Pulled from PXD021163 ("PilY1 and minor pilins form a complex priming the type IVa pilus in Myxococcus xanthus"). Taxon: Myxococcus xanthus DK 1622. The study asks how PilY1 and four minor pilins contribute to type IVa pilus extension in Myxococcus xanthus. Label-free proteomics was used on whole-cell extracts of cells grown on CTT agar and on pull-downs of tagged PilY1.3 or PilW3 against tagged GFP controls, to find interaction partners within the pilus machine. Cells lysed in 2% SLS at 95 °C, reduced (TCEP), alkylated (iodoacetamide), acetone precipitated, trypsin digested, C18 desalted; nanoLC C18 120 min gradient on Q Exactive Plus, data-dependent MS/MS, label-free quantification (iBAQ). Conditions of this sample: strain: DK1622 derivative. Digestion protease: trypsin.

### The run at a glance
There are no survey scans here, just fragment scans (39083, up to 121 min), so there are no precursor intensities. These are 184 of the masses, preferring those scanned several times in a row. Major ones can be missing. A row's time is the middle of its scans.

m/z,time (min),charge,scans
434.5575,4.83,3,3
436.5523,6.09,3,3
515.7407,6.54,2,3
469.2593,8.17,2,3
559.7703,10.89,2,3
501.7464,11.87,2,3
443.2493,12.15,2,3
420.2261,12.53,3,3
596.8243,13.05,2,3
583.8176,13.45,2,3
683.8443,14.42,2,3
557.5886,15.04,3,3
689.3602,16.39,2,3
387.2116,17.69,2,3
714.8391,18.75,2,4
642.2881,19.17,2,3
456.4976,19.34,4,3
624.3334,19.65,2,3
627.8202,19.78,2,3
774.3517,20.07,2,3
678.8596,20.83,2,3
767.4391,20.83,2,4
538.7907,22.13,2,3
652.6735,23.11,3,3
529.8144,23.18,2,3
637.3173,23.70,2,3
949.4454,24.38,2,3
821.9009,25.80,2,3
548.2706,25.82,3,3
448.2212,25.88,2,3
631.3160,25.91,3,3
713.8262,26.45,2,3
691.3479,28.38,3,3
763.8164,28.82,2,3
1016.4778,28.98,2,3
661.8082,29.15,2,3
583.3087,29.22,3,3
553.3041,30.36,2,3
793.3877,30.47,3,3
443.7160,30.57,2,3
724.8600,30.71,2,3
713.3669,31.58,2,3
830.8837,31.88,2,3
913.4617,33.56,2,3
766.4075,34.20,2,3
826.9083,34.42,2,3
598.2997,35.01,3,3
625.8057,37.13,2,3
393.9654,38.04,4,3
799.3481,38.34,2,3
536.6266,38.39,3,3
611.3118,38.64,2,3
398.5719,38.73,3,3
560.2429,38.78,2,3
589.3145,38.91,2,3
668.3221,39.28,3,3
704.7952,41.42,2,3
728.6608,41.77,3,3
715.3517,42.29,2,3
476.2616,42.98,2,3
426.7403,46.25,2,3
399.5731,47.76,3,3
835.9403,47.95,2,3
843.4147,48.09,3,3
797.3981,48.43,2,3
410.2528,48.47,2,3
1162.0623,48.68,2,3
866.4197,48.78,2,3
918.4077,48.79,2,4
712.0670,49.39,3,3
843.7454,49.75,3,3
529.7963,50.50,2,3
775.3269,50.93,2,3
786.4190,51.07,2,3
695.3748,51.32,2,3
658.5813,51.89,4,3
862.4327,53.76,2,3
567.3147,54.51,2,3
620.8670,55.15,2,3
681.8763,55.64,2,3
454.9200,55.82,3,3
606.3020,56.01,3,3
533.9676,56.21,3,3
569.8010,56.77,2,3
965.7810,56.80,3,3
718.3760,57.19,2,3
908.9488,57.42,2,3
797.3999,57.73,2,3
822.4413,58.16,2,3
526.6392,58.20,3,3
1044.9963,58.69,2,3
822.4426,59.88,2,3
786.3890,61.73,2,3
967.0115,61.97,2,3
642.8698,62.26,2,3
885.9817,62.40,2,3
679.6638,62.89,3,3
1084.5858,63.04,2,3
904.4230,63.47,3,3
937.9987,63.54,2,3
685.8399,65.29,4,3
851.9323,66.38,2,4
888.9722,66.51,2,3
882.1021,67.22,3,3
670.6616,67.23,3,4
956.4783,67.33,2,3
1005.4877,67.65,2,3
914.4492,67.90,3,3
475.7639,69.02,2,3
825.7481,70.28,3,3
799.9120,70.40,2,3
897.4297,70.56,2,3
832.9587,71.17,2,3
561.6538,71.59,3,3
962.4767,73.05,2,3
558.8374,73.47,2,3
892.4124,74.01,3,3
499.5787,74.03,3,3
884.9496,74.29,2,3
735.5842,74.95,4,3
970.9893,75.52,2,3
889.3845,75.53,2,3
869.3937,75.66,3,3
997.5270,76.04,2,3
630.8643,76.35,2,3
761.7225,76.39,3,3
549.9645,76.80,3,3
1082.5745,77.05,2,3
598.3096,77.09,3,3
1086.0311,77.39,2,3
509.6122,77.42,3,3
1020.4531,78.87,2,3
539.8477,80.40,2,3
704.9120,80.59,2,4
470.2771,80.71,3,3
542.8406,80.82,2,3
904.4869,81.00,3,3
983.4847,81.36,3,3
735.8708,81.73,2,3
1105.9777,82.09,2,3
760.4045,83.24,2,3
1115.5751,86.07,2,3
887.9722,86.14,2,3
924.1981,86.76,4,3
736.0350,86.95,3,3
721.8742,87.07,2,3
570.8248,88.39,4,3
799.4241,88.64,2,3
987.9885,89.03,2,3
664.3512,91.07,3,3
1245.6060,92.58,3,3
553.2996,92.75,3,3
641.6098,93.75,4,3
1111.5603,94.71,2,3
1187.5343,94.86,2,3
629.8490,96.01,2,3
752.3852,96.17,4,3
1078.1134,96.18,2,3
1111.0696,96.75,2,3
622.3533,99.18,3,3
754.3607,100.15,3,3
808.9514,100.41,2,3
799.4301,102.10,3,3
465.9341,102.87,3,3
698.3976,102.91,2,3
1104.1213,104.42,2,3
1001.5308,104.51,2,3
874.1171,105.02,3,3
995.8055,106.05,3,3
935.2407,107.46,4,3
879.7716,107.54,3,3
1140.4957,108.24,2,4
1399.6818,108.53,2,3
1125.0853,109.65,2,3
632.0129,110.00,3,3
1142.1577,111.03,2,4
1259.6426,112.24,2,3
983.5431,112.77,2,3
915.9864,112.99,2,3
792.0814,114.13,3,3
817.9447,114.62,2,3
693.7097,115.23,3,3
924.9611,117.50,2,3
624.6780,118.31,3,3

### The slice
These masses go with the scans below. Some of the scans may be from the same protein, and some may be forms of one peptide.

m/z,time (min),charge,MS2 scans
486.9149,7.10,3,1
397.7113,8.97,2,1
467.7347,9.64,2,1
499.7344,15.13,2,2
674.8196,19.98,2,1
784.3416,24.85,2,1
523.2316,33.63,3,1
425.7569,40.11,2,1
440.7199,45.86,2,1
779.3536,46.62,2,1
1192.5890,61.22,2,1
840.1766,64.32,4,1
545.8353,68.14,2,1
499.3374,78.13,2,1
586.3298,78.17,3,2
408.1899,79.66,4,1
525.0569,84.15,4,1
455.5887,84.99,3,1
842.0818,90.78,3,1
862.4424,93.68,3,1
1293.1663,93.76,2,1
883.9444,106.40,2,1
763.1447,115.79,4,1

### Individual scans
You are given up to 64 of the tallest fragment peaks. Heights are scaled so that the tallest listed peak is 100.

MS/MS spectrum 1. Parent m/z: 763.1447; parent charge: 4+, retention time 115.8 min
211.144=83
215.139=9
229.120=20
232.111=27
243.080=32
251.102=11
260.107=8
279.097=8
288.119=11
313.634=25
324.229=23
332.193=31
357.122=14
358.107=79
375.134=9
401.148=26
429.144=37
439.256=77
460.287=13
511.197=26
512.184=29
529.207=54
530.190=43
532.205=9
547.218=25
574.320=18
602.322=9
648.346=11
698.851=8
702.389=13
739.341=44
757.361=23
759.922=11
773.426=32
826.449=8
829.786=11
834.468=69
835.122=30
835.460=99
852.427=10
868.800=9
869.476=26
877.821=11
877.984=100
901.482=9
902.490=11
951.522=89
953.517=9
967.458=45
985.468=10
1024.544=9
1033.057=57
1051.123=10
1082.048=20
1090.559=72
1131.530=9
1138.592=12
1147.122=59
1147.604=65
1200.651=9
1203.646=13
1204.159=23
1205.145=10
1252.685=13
Fragment annotation: y3 (332.19) | y4 (460.29) | y6 (702.39) | y7 (773.43) | y8 (901.48) | y10 (1200.65) | y14++ (834.47) | y15++ (877.98) | y16++ (951.52) | y17++ (1033.06) | y18++ (1090.56) | y19++ (1147.12) | y20++ (1203.65) | y21+++ (835.12) | y22+++ (868.80) | b2 (260.11) | b3 (375.13) | b5 (547.22) | b7 (757.36) | b9 (985.47) | y15-NH3++ (869.48) | y17-NH3++ (1024.54) | y18-NH3++ (1082.05) | y19-NH3++ (1138.59) | b2-NH3 (243.08) | b3-H2O (357.12) | b3-NH3 (358.11) | b4-NH3 (429.14) | b5-H2O (529.21) | b5-NH3 (530.19) | b7-H2O (739.34) | b8-H2O (852.43) | b9-H2O (967.46) | a2 (232.11) | internal-PL (211.14) | internal-LD (229.12) | internal-DY-CO (251.10) | internal-DY (279.10) | internal-DAT (288.12) | internal-PLL (324.23) | internal-PLLD (439.26) | internal-PLLDY (602.32)
Assignment: QMDATPLLDYFSPLRTWLQAQNKGQK (prob. 99%)
From: Peptidyl-dipeptidase A (MXAN_3581, Q1D6F2)

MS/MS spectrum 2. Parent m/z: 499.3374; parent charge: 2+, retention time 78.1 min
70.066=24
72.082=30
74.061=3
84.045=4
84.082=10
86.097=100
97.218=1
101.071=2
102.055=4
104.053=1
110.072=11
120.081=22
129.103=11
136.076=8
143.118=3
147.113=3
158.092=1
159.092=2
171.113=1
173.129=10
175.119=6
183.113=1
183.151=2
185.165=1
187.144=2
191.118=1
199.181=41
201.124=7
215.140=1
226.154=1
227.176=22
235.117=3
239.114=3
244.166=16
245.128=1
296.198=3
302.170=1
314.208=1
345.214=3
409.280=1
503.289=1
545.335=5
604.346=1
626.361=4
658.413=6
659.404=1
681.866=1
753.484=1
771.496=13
Fragment annotation: y1 (147.11) | y2 (244.17) | y3 (345.21) | y6 (658.41) | y7 (771.50) | b2 (227.18) | y1-H2O (129.10) | y2-H2O (226.15) | y7-H2O (753.48) | a2 (199.18) | internal-LS-CO (173.13) | internal-LS-H2O (183.11) | internal-LT-CO (187.14) | internal-LS (201.12) | internal-LT (215.14) | internal-LLS-H2O (296.20) | internal-SLT (302.17) | internal-LLS (314.21) | immonium P (70.07) | immonium T (74.06) | immonium K-NH3 (84.08) | immonium L/I (86.10)
Assignment: LILLSLTPK (prob. 99%)
From: Peptidase, M16 (Pitrilysin) family (MXAN_2092, Q1DAK2)

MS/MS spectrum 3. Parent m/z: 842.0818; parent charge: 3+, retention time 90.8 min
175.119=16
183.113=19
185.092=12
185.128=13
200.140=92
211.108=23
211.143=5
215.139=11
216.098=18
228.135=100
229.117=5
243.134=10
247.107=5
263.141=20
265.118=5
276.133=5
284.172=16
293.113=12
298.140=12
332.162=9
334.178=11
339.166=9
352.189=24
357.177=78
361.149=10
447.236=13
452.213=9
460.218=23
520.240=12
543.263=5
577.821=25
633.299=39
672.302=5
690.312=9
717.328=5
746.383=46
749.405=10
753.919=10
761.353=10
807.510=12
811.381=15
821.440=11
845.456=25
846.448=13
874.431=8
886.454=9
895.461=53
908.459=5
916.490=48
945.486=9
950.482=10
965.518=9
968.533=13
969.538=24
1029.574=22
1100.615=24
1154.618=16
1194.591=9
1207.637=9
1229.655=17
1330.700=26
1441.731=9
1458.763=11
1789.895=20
Fragment annotation: y2 (284.17) | y3 (447.24) | y5 (633.30) | y6 (746.38) | y7 (845.46) | y8 (916.49) | y9 (1029.57) | y10 (1100.62) | y11 (1229.66) | y12 (1330.70) | y13 (1458.76) | y16++ (895.46) | b2 (228.14) | b3 (357.18) | b4 (520.24) | y13-NH3 (1441.73) | y16-H2O++ (886.45) | y17-H2O++ (950.48) | b2-NH3 (211.11) | b3-H2O (339.17) | b6-H2O (717.33) | a2 (200.14) | internal-PS (185.09) | internal-AL (185.13) | internal-LE-CO (215.14) | internal-SQ (216.10) | internal-LE (243.13) | internal-EY-CO (265.12) | internal-FQ (276.13) | internal-EY (293.11) | internal-PSF (332.16) | internal-QPSF (460.22) | internal-PSFQTE (690.31)
Assignment: NLEYSQPSFQTEALAVLGEYHK (prob. 99%)
From: Peptidase, M16 (Pitrilysin) family (MXAN_2092, Q1DAK2)

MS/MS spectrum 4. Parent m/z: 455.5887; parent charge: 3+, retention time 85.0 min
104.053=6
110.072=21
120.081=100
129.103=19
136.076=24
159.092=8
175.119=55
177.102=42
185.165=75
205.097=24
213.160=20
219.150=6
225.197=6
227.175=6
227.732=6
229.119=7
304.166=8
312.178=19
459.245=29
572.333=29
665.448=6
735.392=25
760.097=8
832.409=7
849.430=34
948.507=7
Fragment annotation: y1 (175.12) | y2 (312.18) | y3 (459.25) | y4 (572.33) | y5 (735.39) | y6 (849.43) | y7 (948.51) | b2 (213.16) | y6-NH3 (832.41) | a2 (185.17) | internal-GF-CO (177.10) | internal-GF (205.10) | internal-VGF (304.17) | immonium H (110.07) | immonium F (120.08) | immonium Y (136.08)
Assignment: IVGFVNYLFHR (prob. 99%)
From: Acetyltransferase, GNAT family (MXAN_1748, Q1DBH5)

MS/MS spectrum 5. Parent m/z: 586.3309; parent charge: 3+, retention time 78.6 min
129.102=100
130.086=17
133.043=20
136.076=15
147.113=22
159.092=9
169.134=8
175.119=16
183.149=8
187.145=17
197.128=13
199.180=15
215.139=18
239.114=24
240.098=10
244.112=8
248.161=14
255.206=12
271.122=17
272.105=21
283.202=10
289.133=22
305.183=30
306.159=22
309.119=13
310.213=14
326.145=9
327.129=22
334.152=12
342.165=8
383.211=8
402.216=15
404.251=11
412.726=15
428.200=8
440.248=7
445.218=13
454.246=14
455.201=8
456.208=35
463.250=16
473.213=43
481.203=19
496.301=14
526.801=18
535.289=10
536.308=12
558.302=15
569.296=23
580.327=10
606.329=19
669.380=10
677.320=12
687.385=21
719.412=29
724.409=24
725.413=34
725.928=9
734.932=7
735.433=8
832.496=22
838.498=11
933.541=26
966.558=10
Fragment annotation: y1 (147.11) | y2 (248.16) | y3 (305.18) | y4 (404.25) | y5 (535.29) | y6 (606.33) | y7 (719.41) | y8 (832.50) | y9 (933.54) | y14++ (734.93) | b2 (289.13) | b3 (402.22) | b6 (687.39) | b7++ (412.73) | b8++ (463.25) | y1-H2O (129.10) | y1-NH3 (130.09) | y10-H2O++ (526.80) | y14-H2O++ (725.93) | b2-H2O (271.12) | b2-NH3 (272.11) | b6-H2O (669.38) | b8-H2O++ (454.25) | a1 (133.04) | precursor-H2O+++ (580.33) | y14++ 13C (735.43)
Assignment: C(cam)KLTLAHTILAMVGTK (prob. 99%)
From: Uncharacterized protein (MXAN_3716, Q1D621)

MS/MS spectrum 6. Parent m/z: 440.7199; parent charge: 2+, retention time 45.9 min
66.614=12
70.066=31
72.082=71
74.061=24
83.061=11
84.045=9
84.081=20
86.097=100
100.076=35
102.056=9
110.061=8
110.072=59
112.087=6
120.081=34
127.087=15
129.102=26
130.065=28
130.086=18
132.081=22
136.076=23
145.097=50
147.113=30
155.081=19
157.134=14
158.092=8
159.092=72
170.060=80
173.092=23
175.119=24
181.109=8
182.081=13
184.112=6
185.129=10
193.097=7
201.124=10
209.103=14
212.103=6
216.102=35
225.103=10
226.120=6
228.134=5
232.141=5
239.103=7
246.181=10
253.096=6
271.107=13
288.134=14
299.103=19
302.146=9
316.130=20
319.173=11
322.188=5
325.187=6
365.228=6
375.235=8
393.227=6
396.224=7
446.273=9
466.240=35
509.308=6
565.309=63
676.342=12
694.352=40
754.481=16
Fragment annotation: y1 (175.12) | y2 (232.14) | y3 (319.17) | y4 (466.24) | y5 (565.31) | y6 (694.35) | b2 (316.13) | y1-NH3 (158.09) | y3-NH3 (302.15) | y6-H2O (676.34) | a2 (288.13) | immonium V (72.08) | immonium E-H2O (84.05) | immonium E (102.06) | immonium R-NH3 (112.09) | immonium F (120.08) | immonium W (159.09)
Assignment: WEVFSGR (prob. 99%)
From: Peptidyl-dipeptidase A (MXAN_3581, Q1D6F2)

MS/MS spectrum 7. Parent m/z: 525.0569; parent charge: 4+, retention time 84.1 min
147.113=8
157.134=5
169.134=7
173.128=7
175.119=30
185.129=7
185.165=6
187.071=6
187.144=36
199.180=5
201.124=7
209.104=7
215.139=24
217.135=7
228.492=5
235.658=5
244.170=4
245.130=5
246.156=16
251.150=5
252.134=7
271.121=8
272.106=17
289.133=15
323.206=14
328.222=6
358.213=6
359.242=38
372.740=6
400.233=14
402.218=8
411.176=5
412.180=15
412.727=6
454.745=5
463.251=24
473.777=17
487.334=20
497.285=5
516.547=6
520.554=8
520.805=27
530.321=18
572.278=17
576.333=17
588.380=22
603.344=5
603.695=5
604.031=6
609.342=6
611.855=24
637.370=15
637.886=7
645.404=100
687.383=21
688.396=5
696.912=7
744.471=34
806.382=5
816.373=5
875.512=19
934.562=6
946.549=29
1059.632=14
Against scan 5, this peptide measures about 340.23 Da heavier. Recurring here: that scan's b2, b3, b6, b7++ and b8++. Moved by the same mass: that scan's y1 to 487.33 (y4 here), y2 to 588.38 (y5 here), y3 to 645.40 (y6 here), y4 to 744.47 (y7 here), y5 to 875.51 (y8 here).
Fragment annotation: y1 (175.12) | y2 (246.16) | y3 (359.24) | y4 (487.33) | y4++ (244.17) | y5 (588.38) | y6 (645.40) | y6++ (323.21) | y7 (744.47) | y7++ (372.74) | y8 (875.51) | y9 (946.55) | y9++ (473.78) | y10 (1059.63) | y10++ (530.32) | y17+++ (603.70) | b2 (289.13) | b3 (402.22) | b4++ (252.13) | b6 (687.38) | b7++ (412.73) | b8++ (463.25) | b10++ (576.33) | b11++ (611.86) | y4-NH3++ (235.66) | y13-H2O++ (696.91) | b2-H2O (271.12) | b2-NH3 (272.11) | b11-NH3++ (603.34) | precursor-H2O++++ (520.55) | precursor-NH3++++ (520.81) | internal-LA-CO (157.13) | internal-LA (185.13) | internal-LT-CO (187.14) | internal-AH (209.10) | internal-LT (215.14) | internal-LTL (328.22) | y17+++ 13C (604.03)
Assignment: C(cam)KLTLAHTILAMVGTKIAR (prob. 99%)
From: Uncharacterized protein (MXAN_3716, Q1D621)

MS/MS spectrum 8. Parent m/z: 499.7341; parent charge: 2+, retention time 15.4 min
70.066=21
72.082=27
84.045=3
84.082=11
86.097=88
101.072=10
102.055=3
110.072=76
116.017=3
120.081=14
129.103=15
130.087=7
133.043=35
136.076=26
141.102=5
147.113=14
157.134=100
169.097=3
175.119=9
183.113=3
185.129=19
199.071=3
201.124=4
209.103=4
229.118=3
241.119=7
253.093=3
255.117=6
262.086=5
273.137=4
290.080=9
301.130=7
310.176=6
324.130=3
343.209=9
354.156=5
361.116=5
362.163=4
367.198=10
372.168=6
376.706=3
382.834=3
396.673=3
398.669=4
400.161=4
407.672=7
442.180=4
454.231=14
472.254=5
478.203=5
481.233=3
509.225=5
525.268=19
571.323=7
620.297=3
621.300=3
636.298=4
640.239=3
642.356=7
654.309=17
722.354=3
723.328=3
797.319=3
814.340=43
Fragment annotation: y1 (147.11) | y2 (310.18) | y3 (367.20) | y4 (454.23) | y5 (525.27) | y6 (654.31) | y7 (814.34) | y7++ (407.67) | b2 (185.13) | y1-H2O (129.10) | y1-NH3 (130.09) | y6-H2O (636.30) | y7-NH3 (797.32) | y7-H2O++ (398.67) | a2 (157.13) | internal-C(cam)E-CO (262.09) | internal-C(cam)E (290.08) | internal-C(cam)EA (361.12) | immonium E-H2O (84.05) | immonium K-NH3 (84.08) | immonium L/I (86.10) | immonium E (102.06) | immonium C(cam) (133.04) | immonium Y (136.08)
Assignment: ALC(cam)EASGYK (prob. 99%)
From: Peptidyl-dipeptidase A (MXAN_3581, Q1D6F2)
Probably co-isolated: LDQAVEPAR (2+), giving y1 (175.12) | b2 (229.12) | y3 (343.21) | y4 (472.25) | y5 (571.32) | y6 (642.36)

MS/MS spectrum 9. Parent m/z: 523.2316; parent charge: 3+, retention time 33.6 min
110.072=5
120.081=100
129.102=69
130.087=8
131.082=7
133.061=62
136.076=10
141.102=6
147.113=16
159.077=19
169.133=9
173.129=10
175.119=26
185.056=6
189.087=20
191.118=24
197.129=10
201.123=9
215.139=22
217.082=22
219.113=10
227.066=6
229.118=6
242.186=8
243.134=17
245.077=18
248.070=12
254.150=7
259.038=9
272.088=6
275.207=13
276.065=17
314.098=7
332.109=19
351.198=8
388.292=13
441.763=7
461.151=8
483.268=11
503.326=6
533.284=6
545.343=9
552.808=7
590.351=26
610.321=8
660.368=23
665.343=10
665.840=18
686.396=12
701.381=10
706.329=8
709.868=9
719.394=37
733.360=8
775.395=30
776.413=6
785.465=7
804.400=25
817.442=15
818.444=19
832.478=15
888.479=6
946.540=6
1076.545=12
Fragment annotation: y1 (147.11) | y2 (275.21) | y3 (388.29) | y5 (590.35) | y6 (719.39) | y7 (832.48) | y9 (1076.55) | b2 (276.07) | y1-H2O (129.10) | y1-NH3 (130.09) | y6-H2O (701.38) | y6-H2O++ (351.20) | a2 (248.07)
Assignment: DC(cam)SEDEIESDLKK (prob. 99%)
From: Transcriptional regulator, CarD family (MXAN_2627, Q1D927)

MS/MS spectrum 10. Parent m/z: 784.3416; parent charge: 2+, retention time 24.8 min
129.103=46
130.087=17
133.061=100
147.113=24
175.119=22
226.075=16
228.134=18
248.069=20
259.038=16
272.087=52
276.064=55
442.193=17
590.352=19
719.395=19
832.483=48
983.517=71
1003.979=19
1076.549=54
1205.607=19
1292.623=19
Same neutral mass as scan 9, in a different charge state, but 9 min earlier. The peaks in common include scan 9's b2, y1, y5, y6, y7 and y9.
Fragment annotation: y1 (147.11) | y5 (590.35) | y6 (719.40) | y7 (832.48) | y9 (1076.55) | y11 (1292.62) | b2 (276.06) | y1-H2O (129.10) | y1-NH3 (130.09) | a2 (248.07)
Assignment: DC(cam)SEDEIESDLKK (prob. 99%)
From: Transcriptional regulator, CarD family (MXAN_2627, Q1D927)

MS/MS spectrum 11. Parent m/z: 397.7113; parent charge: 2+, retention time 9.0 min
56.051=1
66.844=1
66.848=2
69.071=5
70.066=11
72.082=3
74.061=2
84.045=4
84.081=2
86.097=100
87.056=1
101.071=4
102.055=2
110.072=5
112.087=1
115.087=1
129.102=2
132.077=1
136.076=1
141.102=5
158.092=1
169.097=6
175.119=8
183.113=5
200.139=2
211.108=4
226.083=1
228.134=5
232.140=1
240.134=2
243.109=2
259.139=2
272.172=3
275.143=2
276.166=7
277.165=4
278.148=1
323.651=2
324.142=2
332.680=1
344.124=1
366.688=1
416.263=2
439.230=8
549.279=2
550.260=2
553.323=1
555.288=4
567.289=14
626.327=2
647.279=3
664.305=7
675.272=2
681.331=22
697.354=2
Fragment annotation: y1 (175.12) | y2 (272.17) | y5 (555.29) | y5++ (278.15) | y6 (626.33) | b2 (169.10) | b3 (240.13) | y1-NH3 (158.09) | a2 (141.10) | immonium P (70.07) | immonium E-H2O (84.05) | immonium E (102.06) | immonium R-NH3 (112.09)
Assignment: PAAPGEPR (prob. 70%)

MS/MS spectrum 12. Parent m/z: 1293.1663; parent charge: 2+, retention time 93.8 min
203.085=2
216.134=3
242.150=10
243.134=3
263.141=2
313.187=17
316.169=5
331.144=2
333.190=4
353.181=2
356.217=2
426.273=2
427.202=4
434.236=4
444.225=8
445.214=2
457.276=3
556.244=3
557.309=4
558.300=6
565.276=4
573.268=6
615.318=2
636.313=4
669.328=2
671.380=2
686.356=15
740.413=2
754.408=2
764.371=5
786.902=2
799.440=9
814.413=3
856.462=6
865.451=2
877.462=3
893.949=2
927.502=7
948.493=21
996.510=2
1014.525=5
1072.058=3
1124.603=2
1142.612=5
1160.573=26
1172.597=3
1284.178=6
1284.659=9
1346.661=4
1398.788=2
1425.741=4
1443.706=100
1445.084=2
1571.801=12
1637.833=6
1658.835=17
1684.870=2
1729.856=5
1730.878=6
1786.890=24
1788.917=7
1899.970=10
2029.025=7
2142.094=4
Fragment annotation: y3 (333.19) | y4 (434.24) | y5 (565.28) | y6 (636.31) | y7 (764.37) | y8 (877.46) | y9 (948.49) | y11 (1160.57) | y12 (1346.66) | y13 (1443.71) | y14 (1571.80) | y15 (1658.84) | y16 (1729.86) | y16++ (865.45) | y17 (1786.89) | y17++ (893.95) | y18 (1899.97) | y19 (2029.03) | y20 (2142.09) | y22++ (1172.60) | b2 (242.15) | b3 (313.19) | b4 (444.23) | b5 (557.31) | b6 (686.36) | b7 (799.44) | b8 (856.46) | b9 (927.50) | b10 (1014.53) | b11 (1142.61) | b13 (1425.74) | b15 (1637.83) | b4-NH3 (427.20) | b6-NH3 (669.33) | b10-H2O (996.51) | b11-H2O (1124.60) | precursor-H2O++ (1284.18) | precursor-NH3++ (1284.66) | internal-AM (203.09) | internal-SK (216.13) | internal-LE (243.13) | internal-AML (316.17) | internal-QAM (331.14) | internal-LEL (356.22) | internal-AMLE (445.21)
Assignment: LQAMLELGASKPWPDALQAMTGTR (prob. 99%)
From: Peptidyl-dipeptidase A (MXAN_3581, Q1D6F2)

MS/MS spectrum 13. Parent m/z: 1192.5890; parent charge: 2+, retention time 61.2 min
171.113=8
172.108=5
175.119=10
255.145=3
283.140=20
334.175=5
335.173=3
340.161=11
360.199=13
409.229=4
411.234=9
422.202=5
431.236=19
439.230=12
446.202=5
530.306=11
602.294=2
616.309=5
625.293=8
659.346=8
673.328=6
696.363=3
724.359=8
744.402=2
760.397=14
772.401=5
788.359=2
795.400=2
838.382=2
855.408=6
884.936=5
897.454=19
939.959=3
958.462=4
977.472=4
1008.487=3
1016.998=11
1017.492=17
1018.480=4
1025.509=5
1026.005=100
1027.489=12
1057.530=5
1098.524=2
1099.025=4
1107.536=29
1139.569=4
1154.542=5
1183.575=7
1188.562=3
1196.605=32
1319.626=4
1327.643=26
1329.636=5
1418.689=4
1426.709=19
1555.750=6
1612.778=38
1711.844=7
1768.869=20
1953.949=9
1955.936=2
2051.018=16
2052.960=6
Fragment annotation: y1 (175.12) | y3 (360.20) | y5 (530.31) | y6 (659.35) | y7 (760.40) | y8 (897.45) | y10 (1139.57) | y11 (1196.61) | y12 (1327.64) | y13 (1426.71) | y14 (1555.75) | y15 (1612.78) | y16 (1711.84) | y17 (1768.87) | y17++ (884.94) | y20 (2051.02) | y20++ (1026.01) | y21++ (1107.54) | b2 (171.11) | b3 (334.18) | b6 (616.31) | b7 (673.33) | b8 (772.40) | b10 (958.46) | b11 (1057.53) | b12 (1188.56) | b19 (1953.95) | b19++ (977.47) | y9-H2O (1008.49) | y18-H2O++ (939.96) | y20-H2O++ (1017.00) | y20-NH3++ (1017.49) | y21-H2O++ (1098.52) | y21-NH3++ (1099.03) | a8 (744.40) | precursor-H2O++ (1183.58) | internal-PGQ (283.14) | internal-PGQG (340.16) | internal-PGQGV (439.23) | internal-YPGQ (446.20)
Assignment: AVYPGQGVGEVMGIEHTEVAGQR (prob. 99%)
From: Transcriptional regulator, CarD family (MXAN_2627, Q1D927)

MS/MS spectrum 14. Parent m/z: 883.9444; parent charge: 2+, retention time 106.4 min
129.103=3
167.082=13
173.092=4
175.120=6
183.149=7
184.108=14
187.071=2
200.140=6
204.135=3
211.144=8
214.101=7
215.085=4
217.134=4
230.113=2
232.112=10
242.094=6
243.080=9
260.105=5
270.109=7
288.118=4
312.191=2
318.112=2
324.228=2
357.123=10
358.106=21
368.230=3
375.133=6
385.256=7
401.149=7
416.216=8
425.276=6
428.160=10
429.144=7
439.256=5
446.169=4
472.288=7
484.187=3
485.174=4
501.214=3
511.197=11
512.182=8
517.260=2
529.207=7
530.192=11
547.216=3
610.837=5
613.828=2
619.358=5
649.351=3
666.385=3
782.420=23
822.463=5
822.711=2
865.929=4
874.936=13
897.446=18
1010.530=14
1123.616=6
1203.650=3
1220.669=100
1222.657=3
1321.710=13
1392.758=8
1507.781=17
Against scan 1, the neutral mass is about 1282.68 Da lighter. The peaks in common include that scan's b2, b3 and b5.
Fragment annotation: y1 (175.12) | y3 (385.26) | y4 (472.29) | y5 (619.36) | y6 (782.42) | y7 (897.45) | y8 (1010.53) | y9 (1123.62) | y10 (1220.67) | y10++ (610.84) | y11 (1321.71) | y12 (1392.76) | y13 (1507.78) | b2 (260.11) | b3 (375.13) | b4 (446.17) | b5 (547.22) | y3-NH3 (368.23) | y10-NH3 (1203.65) | b2-H2O (242.09) | b2-NH3 (243.08) | b3-H2O (357.12) | b3-NH3 (358.11) | b4-H2O (428.16) | b4-NH3 (429.14) | b5-H2O (529.21) | b5-NH3 (530.19) | a2 (232.11) | precursor-H2O++ (874.94) | internal-AT (173.09) | internal-PL-CO (183.15) | internal-DA (187.07) | internal-PL (211.14) | internal-DAT-H2O (270.11) | internal-DAT (288.12) | internal-TPL (312.19) | internal-MDA (318.11) | internal-PLL (324.23) | internal-TPLL (425.28) | internal-PLLD (439.26)
Assignment: QMDATPLLDYFSPLR (prob. 99%)
From: Peptidyl-dipeptidase A (MXAN_3581, Q1D6F2)

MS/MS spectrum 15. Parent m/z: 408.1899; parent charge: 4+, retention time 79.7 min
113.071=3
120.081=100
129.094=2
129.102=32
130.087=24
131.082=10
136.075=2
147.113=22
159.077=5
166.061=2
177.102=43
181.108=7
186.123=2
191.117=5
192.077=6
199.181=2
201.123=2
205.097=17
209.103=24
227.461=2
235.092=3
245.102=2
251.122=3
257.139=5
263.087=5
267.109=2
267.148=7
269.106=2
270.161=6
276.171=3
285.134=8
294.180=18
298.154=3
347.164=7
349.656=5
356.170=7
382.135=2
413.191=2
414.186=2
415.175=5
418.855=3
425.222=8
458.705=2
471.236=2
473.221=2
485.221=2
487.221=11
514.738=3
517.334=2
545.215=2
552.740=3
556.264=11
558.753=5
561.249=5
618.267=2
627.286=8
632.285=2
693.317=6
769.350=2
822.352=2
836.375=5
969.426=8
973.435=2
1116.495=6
Fragment annotation: y1 (147.11) | y2 (294.18) | y3 (425.22) | y4 (556.26) | y5 (693.32) | y5++ (347.16) | y6 (822.35) | y7 (969.43) | y7++ (485.22) | y8 (1116.50) | y8++ (558.75) | y9++ (627.29) | b2 (159.08) | y1-H2O (129.10) | y1-NH3 (130.09) | y2-H2O (276.17) | y9-H2O++ (618.27) | a2 (131.08) | internal-GF-CO (177.10) | internal-AH-CO (181.11) | internal-GF (205.10) | internal-AH (209.10) | internal-MM-CO (235.09) | internal-HF-CO (257.14) | internal-MM (263.09) | internal-EH (267.11) | internal-HM (269.11) | internal-HF (285.13) | internal-FAH (356.17) | internal-GFAH (413.19) | internal-FEHM (545.22) | internal-HFFE (561.25) | immonium F (120.08)
Assignment: TGFAHFFEHMMFK (prob. 99%)
From: Peptidase, M16 (Pitrilysin) family (MXAN_2092, Q1DAK2)

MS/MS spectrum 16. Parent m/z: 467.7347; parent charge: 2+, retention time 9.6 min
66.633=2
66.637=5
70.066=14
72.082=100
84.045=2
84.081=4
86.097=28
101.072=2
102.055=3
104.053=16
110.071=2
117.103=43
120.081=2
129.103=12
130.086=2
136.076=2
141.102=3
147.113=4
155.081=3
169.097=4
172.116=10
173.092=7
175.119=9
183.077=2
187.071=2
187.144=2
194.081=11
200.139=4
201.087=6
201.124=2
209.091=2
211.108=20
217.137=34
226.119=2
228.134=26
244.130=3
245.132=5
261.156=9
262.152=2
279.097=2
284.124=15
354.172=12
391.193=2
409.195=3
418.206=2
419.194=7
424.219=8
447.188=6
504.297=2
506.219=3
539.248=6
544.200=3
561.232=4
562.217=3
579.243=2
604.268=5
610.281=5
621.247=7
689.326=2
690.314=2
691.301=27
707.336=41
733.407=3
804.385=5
Fragment annotation: y1 (147.11) | y2 (261.16) | y3 (424.22) | y4 (539.25) | y5 (610.28) | y6 (707.34) | y6++ (354.17) | y7++ (418.21) | b2 (228.13) | y1-H2O (129.10) | y1-NH3 (130.09) | y2-NH3 (244.13) | y6-H2O (689.33) | y6-NH3 (690.31) | y7-H2O++ (409.20) | b2-NH3 (211.11) | a2 (200.14) | internal-PA-CO (141.10) | internal-PA (169.10) | internal-AD (187.07) | internal-QP (226.12) | internal-DY (279.10) | internal-PAD (284.12) | internal-PADY (447.19) | internal-PADYN (561.23) | immonium P (70.07) | immonium V (72.08) | immonium Q-NH3 (84.05) | immonium K-NH3 (84.08) | immonium Q (101.07) | immonium Y (136.08)
Assignment: VQPADYNK (prob. 99%)
From: Peptidyl-dipeptidase A (MXAN_3581, Q1D6F2)

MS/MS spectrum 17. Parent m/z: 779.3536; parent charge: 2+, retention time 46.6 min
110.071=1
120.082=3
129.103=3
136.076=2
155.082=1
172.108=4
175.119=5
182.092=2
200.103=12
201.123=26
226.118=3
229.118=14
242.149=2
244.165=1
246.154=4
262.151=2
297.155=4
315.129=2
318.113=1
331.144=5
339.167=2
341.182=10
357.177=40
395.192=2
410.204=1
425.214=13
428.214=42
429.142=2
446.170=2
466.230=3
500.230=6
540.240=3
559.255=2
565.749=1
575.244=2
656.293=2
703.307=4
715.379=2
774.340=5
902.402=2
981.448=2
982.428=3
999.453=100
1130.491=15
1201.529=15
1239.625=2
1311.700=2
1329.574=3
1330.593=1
Fragment annotation: y1 (175.12) | y2 (262.15) | y3 (425.21) | y4 (540.24) | y5 (703.31) | y6 (774.34) | y7 (902.40) | y8 (999.45) | y8++ (500.23) | y9 (1130.49) | y9++ (565.75) | y10 (1201.53) | b2 (229.12) | b3 (357.18) | b4 (428.21) | b5 (559.26) | y8-H2O (981.45) | y8-NH3 (982.43) | y11-H2O++ (656.29) | b3-H2O (339.17) | b4-H2O (410.20) | a2 (201.12) | internal-QA-CO (172.11) | internal-QA (200.10) | internal-PQ (226.12) | internal-IQ (242.15) | internal-PQA (297.16) | internal-QAM (331.14) | internal-PQAYD (575.24) | immonium Y (136.08)
Assignment: DIQAMPQAYDYSR (prob. 99%)
From: Peptidase, M16 (Pitrilysin) family (MXAN_2092, Q1DAK2)

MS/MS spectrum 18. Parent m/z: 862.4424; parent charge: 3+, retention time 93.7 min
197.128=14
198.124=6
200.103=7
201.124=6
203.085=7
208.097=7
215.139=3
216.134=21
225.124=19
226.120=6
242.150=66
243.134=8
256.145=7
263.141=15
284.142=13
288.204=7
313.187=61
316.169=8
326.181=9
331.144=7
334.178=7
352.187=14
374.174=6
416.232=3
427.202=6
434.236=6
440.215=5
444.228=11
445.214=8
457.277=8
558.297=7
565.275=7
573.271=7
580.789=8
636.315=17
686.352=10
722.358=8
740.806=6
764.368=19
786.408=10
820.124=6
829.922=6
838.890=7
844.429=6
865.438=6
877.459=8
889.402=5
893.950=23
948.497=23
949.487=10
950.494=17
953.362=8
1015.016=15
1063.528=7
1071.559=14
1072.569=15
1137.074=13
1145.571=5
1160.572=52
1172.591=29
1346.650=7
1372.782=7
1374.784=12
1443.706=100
Same neutral mass as scan 12, at another charge and at about the same time. Recurring here: that scan's y8, y9, y11, y12, y13, y16++, y17++ and y22++.
Fragment annotation: y4 (434.24) | y5 (565.28) | y6 (636.32) | y7 (764.37) | y8 (877.46) | y9 (948.50) | y10 (1063.53) | y11 (1160.57) | y11++ (580.79) | y12 (1346.65) | y13 (1443.71) | y13++ (722.36) | y14++ (786.41) | y15++ (829.92) | y16++ (865.44) | y17++ (893.95) | y18++ (950.49) | y19++ (1015.02) | y20++ (1071.56) | y21++ (1137.07) | y22++ (1172.59) | b2 (242.15) | b3 (313.19) | b4 (444.23) | b6 (686.35) | y4-H2O (416.23) | y7-NH3++ (374.17) | b2-NH3 (225.12) | b4-NH3 (427.20) | internal-SK-H2O (198.12) | internal-QA (200.10) | internal-AM (203.09) | internal-LE-CO (215.14) | internal-SK (216.13) | internal-LE (243.13) | internal-PW-CO (256.15) | internal-PW (284.14) | internal-AML (316.17) | internal-QAM (331.14) | internal-AMLE (445.21)
Assignment: LQAMLELGASKPWPDALQAMTGTR (prob. 99%)
From: Peptidyl-dipeptidase A (MXAN_3581, Q1D6F2)

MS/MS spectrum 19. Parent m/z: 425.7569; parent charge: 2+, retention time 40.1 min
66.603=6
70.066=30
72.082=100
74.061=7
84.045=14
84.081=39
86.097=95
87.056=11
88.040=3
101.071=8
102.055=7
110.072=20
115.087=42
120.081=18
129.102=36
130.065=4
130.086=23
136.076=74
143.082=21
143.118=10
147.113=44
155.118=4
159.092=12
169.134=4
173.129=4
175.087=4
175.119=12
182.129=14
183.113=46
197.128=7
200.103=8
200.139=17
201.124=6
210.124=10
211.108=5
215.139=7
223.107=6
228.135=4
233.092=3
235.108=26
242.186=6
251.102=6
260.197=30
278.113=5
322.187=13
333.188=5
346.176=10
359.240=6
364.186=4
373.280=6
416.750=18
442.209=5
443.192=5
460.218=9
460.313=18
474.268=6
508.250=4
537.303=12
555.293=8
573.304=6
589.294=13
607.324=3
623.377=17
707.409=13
Fragment annotation: y1 (147.11) | y2 (260.20) | y3 (373.28) | y4 (460.31) | y5 (623.38) | b2 (228.14) | y1-H2O (129.10) | y1-NH3 (130.09) | y2-H2O (242.19) | b2-H2O (210.12) | b2-NH3 (211.11) | b4-H2O (460.22) | b5-H2O (573.30) | a1 (101.07) | a2 (200.14) | precursor-H2O++ (416.75) | internal-SI-CO (173.13) | internal-SI-H2O (183.11) | internal-SI (201.12) | internal-YS-CO (223.11) | internal-YS-H2O (233.09) | internal-YS (251.10) | internal-YSI-H2O (346.18) | internal-YSI (364.19) | immonium V (72.08) | immonium Q-NH3 (84.05) | immonium K-NH3 (84.08) | immonium L/I (86.10) | immonium Y (136.08)
Assignment: QVYSILK (prob. 99%)
From: Transcriptional regulator, CarD family (MXAN_2627, Q1D927)

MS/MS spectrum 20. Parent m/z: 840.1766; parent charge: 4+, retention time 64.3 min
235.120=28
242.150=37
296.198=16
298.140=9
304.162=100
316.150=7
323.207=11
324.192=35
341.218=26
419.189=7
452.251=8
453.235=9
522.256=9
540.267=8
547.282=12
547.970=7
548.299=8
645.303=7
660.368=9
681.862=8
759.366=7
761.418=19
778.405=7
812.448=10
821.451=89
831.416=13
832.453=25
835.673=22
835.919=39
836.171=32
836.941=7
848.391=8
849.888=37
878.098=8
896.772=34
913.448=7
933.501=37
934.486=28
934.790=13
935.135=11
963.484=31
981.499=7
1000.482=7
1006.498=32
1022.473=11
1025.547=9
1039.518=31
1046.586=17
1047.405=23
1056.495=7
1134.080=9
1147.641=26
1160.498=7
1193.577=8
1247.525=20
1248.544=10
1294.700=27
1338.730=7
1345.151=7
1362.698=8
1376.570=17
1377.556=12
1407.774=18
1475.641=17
Fragment annotation: y2 (304.16) | y3 (419.19) | y4 (547.28) | y5 (660.37) | y6 (761.42) | y7 (832.45) | y8 (933.50) | y9 (1046.59) | y10 (1147.64) | y11 (1294.70) | y12 (1407.77) | y14++ (821.45) | y14+++ (547.97) | y17++ (1025.55) | y23+++ (896.77) | y25+++ (963.48) | y26+++ (1006.50) | y27+++ (1039.52) | b2 (242.15) | b3 (341.22) | y14-H2O++ (812.45) | b3-H2O (323.21) | b3-NH3 (324.19) | b4-H2O (452.25) | b4-NH3 (453.24) | b5-NH3 (540.27) | b15-H2O++ (849.89) | precursor-H2O++++ (835.67) | precursor-NH3++++ (835.92) | internal-PH (235.12) | internal-VES-H2O (298.14) | internal-VES (316.15) | y14+++ 13C (548.30) | precursor-NH3++++ 13C (836.17)
Assignment: QLVESIGSDYSEHRDPHLFTLTATLKDER (prob. 99%)
From: Peptidase, M16 (Pitrilysin) family (MXAN_2092, Q1DAK2)

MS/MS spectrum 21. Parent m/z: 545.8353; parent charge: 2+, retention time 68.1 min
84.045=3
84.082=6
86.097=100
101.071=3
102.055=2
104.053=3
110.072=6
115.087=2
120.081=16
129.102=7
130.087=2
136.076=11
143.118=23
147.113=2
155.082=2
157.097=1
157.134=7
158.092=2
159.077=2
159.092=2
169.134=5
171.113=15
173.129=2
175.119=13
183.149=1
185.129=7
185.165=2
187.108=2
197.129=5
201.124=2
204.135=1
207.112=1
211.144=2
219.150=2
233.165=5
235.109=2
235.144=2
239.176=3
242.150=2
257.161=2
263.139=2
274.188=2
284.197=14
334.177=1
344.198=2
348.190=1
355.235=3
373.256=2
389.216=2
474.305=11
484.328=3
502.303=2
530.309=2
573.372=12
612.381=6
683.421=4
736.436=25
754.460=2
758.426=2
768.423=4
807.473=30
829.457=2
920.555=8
Fragment annotation: y1 (175.12) | y2 (274.19) | y3 (373.26) | y4 (474.31) | y5 (573.37) | y6 (736.44) | y7 (807.47) | y8 (920.56) | b2 (171.11) | b3 (284.20) | b4 (355.24) | y1-NH3 (158.09) | y2-NH3 (257.16) | a2 (143.12) | internal-IA-CO (157.13) | internal-VT-CO (173.13) | internal-IA (185.13) | internal-VT (201.12) | internal-AY-CO (207.11) | internal-AY (235.11) | internal-YV-CO (235.14) | internal-YV (263.14) | internal-AYV (334.18) | internal-IAY (348.19) | immonium L/I (86.10) | immonium Y (136.08)
Assignment: GIIAYVTVVR (prob. 99%)
From: Peptidase, M16 (Pitrilysin) family (MXAN_2092, Q1DAK2)

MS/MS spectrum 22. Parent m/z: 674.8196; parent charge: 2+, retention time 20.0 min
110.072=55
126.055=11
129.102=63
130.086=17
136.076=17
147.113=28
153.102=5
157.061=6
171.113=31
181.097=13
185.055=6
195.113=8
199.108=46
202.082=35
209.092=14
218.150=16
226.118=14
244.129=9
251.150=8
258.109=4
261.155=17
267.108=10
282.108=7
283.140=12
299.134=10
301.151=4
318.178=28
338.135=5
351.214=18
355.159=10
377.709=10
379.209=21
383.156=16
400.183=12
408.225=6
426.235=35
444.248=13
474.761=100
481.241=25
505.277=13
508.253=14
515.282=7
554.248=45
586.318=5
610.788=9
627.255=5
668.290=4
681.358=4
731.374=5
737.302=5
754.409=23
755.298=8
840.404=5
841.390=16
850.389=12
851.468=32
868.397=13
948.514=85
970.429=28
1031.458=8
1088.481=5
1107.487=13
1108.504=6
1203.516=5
Fragment annotation: y1 (147.11) | y2 (261.16) | y3 (318.18) | y4 (481.24) | y6 (681.36) | y7 (841.39) | y8 (970.43) | y9 (1107.49) | y9++ (554.25) | y10++ (610.79) | b4 (379.21) | b5 (508.25) | b8 (868.40) | b9 (1031.46) | b10 (1088.48) | y1-H2O (129.10) | y1-NH3 (130.09) | y2-NH3 (244.13) | y3-NH3 (301.15) | b7-H2O (737.30) | b8-H2O (850.39) | a4 (351.21) | a8 (840.40) | immonium H (110.07) | immonium Y (136.08)
Assignment: GALHEC(cam)SIYGNK (prob. 99%)
From: Peptidyl-dipeptidase A (MXAN_3581, Q1D6F2)
Probably co-isolated: SNPTPPPAAAPEAK (2+), giving b2 (202.08) | y2 (218.15) | b3 (299.13) | b4 (400.18) | y4 (444.25) | y5 (515.28) | y6 (586.32) | y8 (754.41) | y10 (948.51)

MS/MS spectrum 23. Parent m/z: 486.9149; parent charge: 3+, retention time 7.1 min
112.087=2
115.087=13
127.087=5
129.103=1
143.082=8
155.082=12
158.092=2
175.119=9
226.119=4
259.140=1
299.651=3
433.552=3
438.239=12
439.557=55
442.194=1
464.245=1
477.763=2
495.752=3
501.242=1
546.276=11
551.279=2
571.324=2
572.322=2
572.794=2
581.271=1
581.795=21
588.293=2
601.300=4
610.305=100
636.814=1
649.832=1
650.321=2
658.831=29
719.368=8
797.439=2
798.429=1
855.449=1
Fragment annotation: y1 (175.12) | y4 (464.25) | y5 (551.28) | y7 (719.37) | y8++ (438.24) | y9++ (495.75) | y10++ (546.28) | y11++ (581.80) | y12++ (610.31) | y13++ (658.83) | y13+++ (439.56) | b2 (143.08) | y1-NH3 (158.09) | y2-NH3 (259.14) | y11-H2O++ (572.79) | y12-H2O++ (601.30) | y13-H2O++ (649.83) | y13-NH3++ (650.32) | a2 (115.09) | internal-PG-CO (127.09) | internal-PG (155.08) | internal-APG (226.12) | internal-PGATD (442.19) | immonium R-NH3 (112.09)
Assignment: AAPGATDRPASSTTR (prob. 99%)
From: Uncharacterized protein (MXAN_3716, Q1D621)

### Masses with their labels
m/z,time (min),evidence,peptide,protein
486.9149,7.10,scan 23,AAPGATDRPASSTTR,Uncharacterized protein (Q1D621)
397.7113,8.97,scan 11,PAAPGEPR (uncertain),-
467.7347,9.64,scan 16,VQPADYNK,Peptidyl-dipeptidase A (Q1D6F2)
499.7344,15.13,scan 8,ALC(cam)EASGYK,Peptidyl-dipeptidase A (Q1D6F2)
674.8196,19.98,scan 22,GALHEC(cam)SIYGNK,Peptidyl-dipeptidase A (Q1D6F2)
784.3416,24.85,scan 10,DC(cam)SEDEIESDLKK,"Transcriptional regulator, CarD family (Q1D927)"
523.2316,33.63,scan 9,DC(cam)SEDEIESDLKK,"Transcriptional regulator, CarD family (Q1D927)"
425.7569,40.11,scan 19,QVYSILK,"Transcriptional regulator, CarD family (Q1D927)"
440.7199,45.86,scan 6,WEVFSGR,Peptidyl-dipeptidase A (Q1D6F2)
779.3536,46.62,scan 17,DIQAMPQAYDYSR,"Peptidase, M16 (Pitrilysin) family (Q1DAK2)"
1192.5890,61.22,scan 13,AVYPGQGVGEVMGIEHTEVAGQR,"Transcriptional regulator, CarD family (Q1D927)"
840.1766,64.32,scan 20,QLVESIGSDYSEHRDPHLFTLTATLKDER,"Peptidase, M16 (Pitrilysin) family (Q1DAK2)"
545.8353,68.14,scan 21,GIIAYVTVVR,"Peptidase, M16 (Pitrilysin) family (Q1DAK2)"
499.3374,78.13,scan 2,LILLSLTPK,"Peptidase, M16 (Pitrilysin) family (Q1DAK2)"
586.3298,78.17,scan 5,C(cam)KLTLAHTILAMVGTK,Uncharacterized protein (Q1D621)
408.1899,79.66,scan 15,TGFAHFFEHMMFK,"Peptidase, M16 (Pitrilysin) family (Q1DAK2)"
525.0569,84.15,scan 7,C(cam)KLTLAHTILAMVGTKIAR,Uncharacterized protein (Q1D621)
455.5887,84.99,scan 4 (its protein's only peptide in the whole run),IVGFVNYLFHR,"Acetyltransferase, GNAT family (Q1DBH5) (rests on one peptide)"
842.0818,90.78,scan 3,NLEYSQPSFQTEALAVLGEYHK,"Peptidase, M16 (Pitrilysin) family (Q1DAK2)"
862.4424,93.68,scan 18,LQAMLELGASKPWPDALQAMTGTR,Peptidyl-dipeptidase A (Q1D6F2)
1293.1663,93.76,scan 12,LQAMLELGASKPWPDALQAMTGTR,Peptidyl-dipeptidase A (Q1D6F2)
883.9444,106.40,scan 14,QMDATPLLDYFSPLR,Peptidyl-dipeptidase A (Q1D6F2)
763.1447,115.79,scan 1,QMDATPLLDYFSPLRTWLQAQNKGQK,Peptidyl-dipeptidase A (Q1D6F2)

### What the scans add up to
- Scans 1, 6, 8, 12, 14, 16, 18 and 22: 7 peptides of Peptidyl-dipeptidase A (MXAN_3581, Q1D6F2). These scans cover residues 479-493, 546-566 and 572-621 of its 624 residues.
- Scans 2, 3, 15, 17, 20 and 21: 6 peptides of Peptidase, M16 (Pitrilysin) family (MXAN_2092, Q1DAK2). These scans cover residues 54-63, 75-87, 141-162, 195-207, 318-346 and 438-446 of its 454 residues.
- Scans 5, 7 and 23: 3 peptides of Uncharacterized protein (MXAN_3716, Q1D621). These scans cover residues 62-80 and 94-108 of its 237 residues.
- Scans 9, 10, 13 and 19: 3 peptides of Transcriptional regulator, CarD family (MXAN_2627, Q1D927). These scans cover residues 11-33, 71-77 and 147-159 of its 164 residues.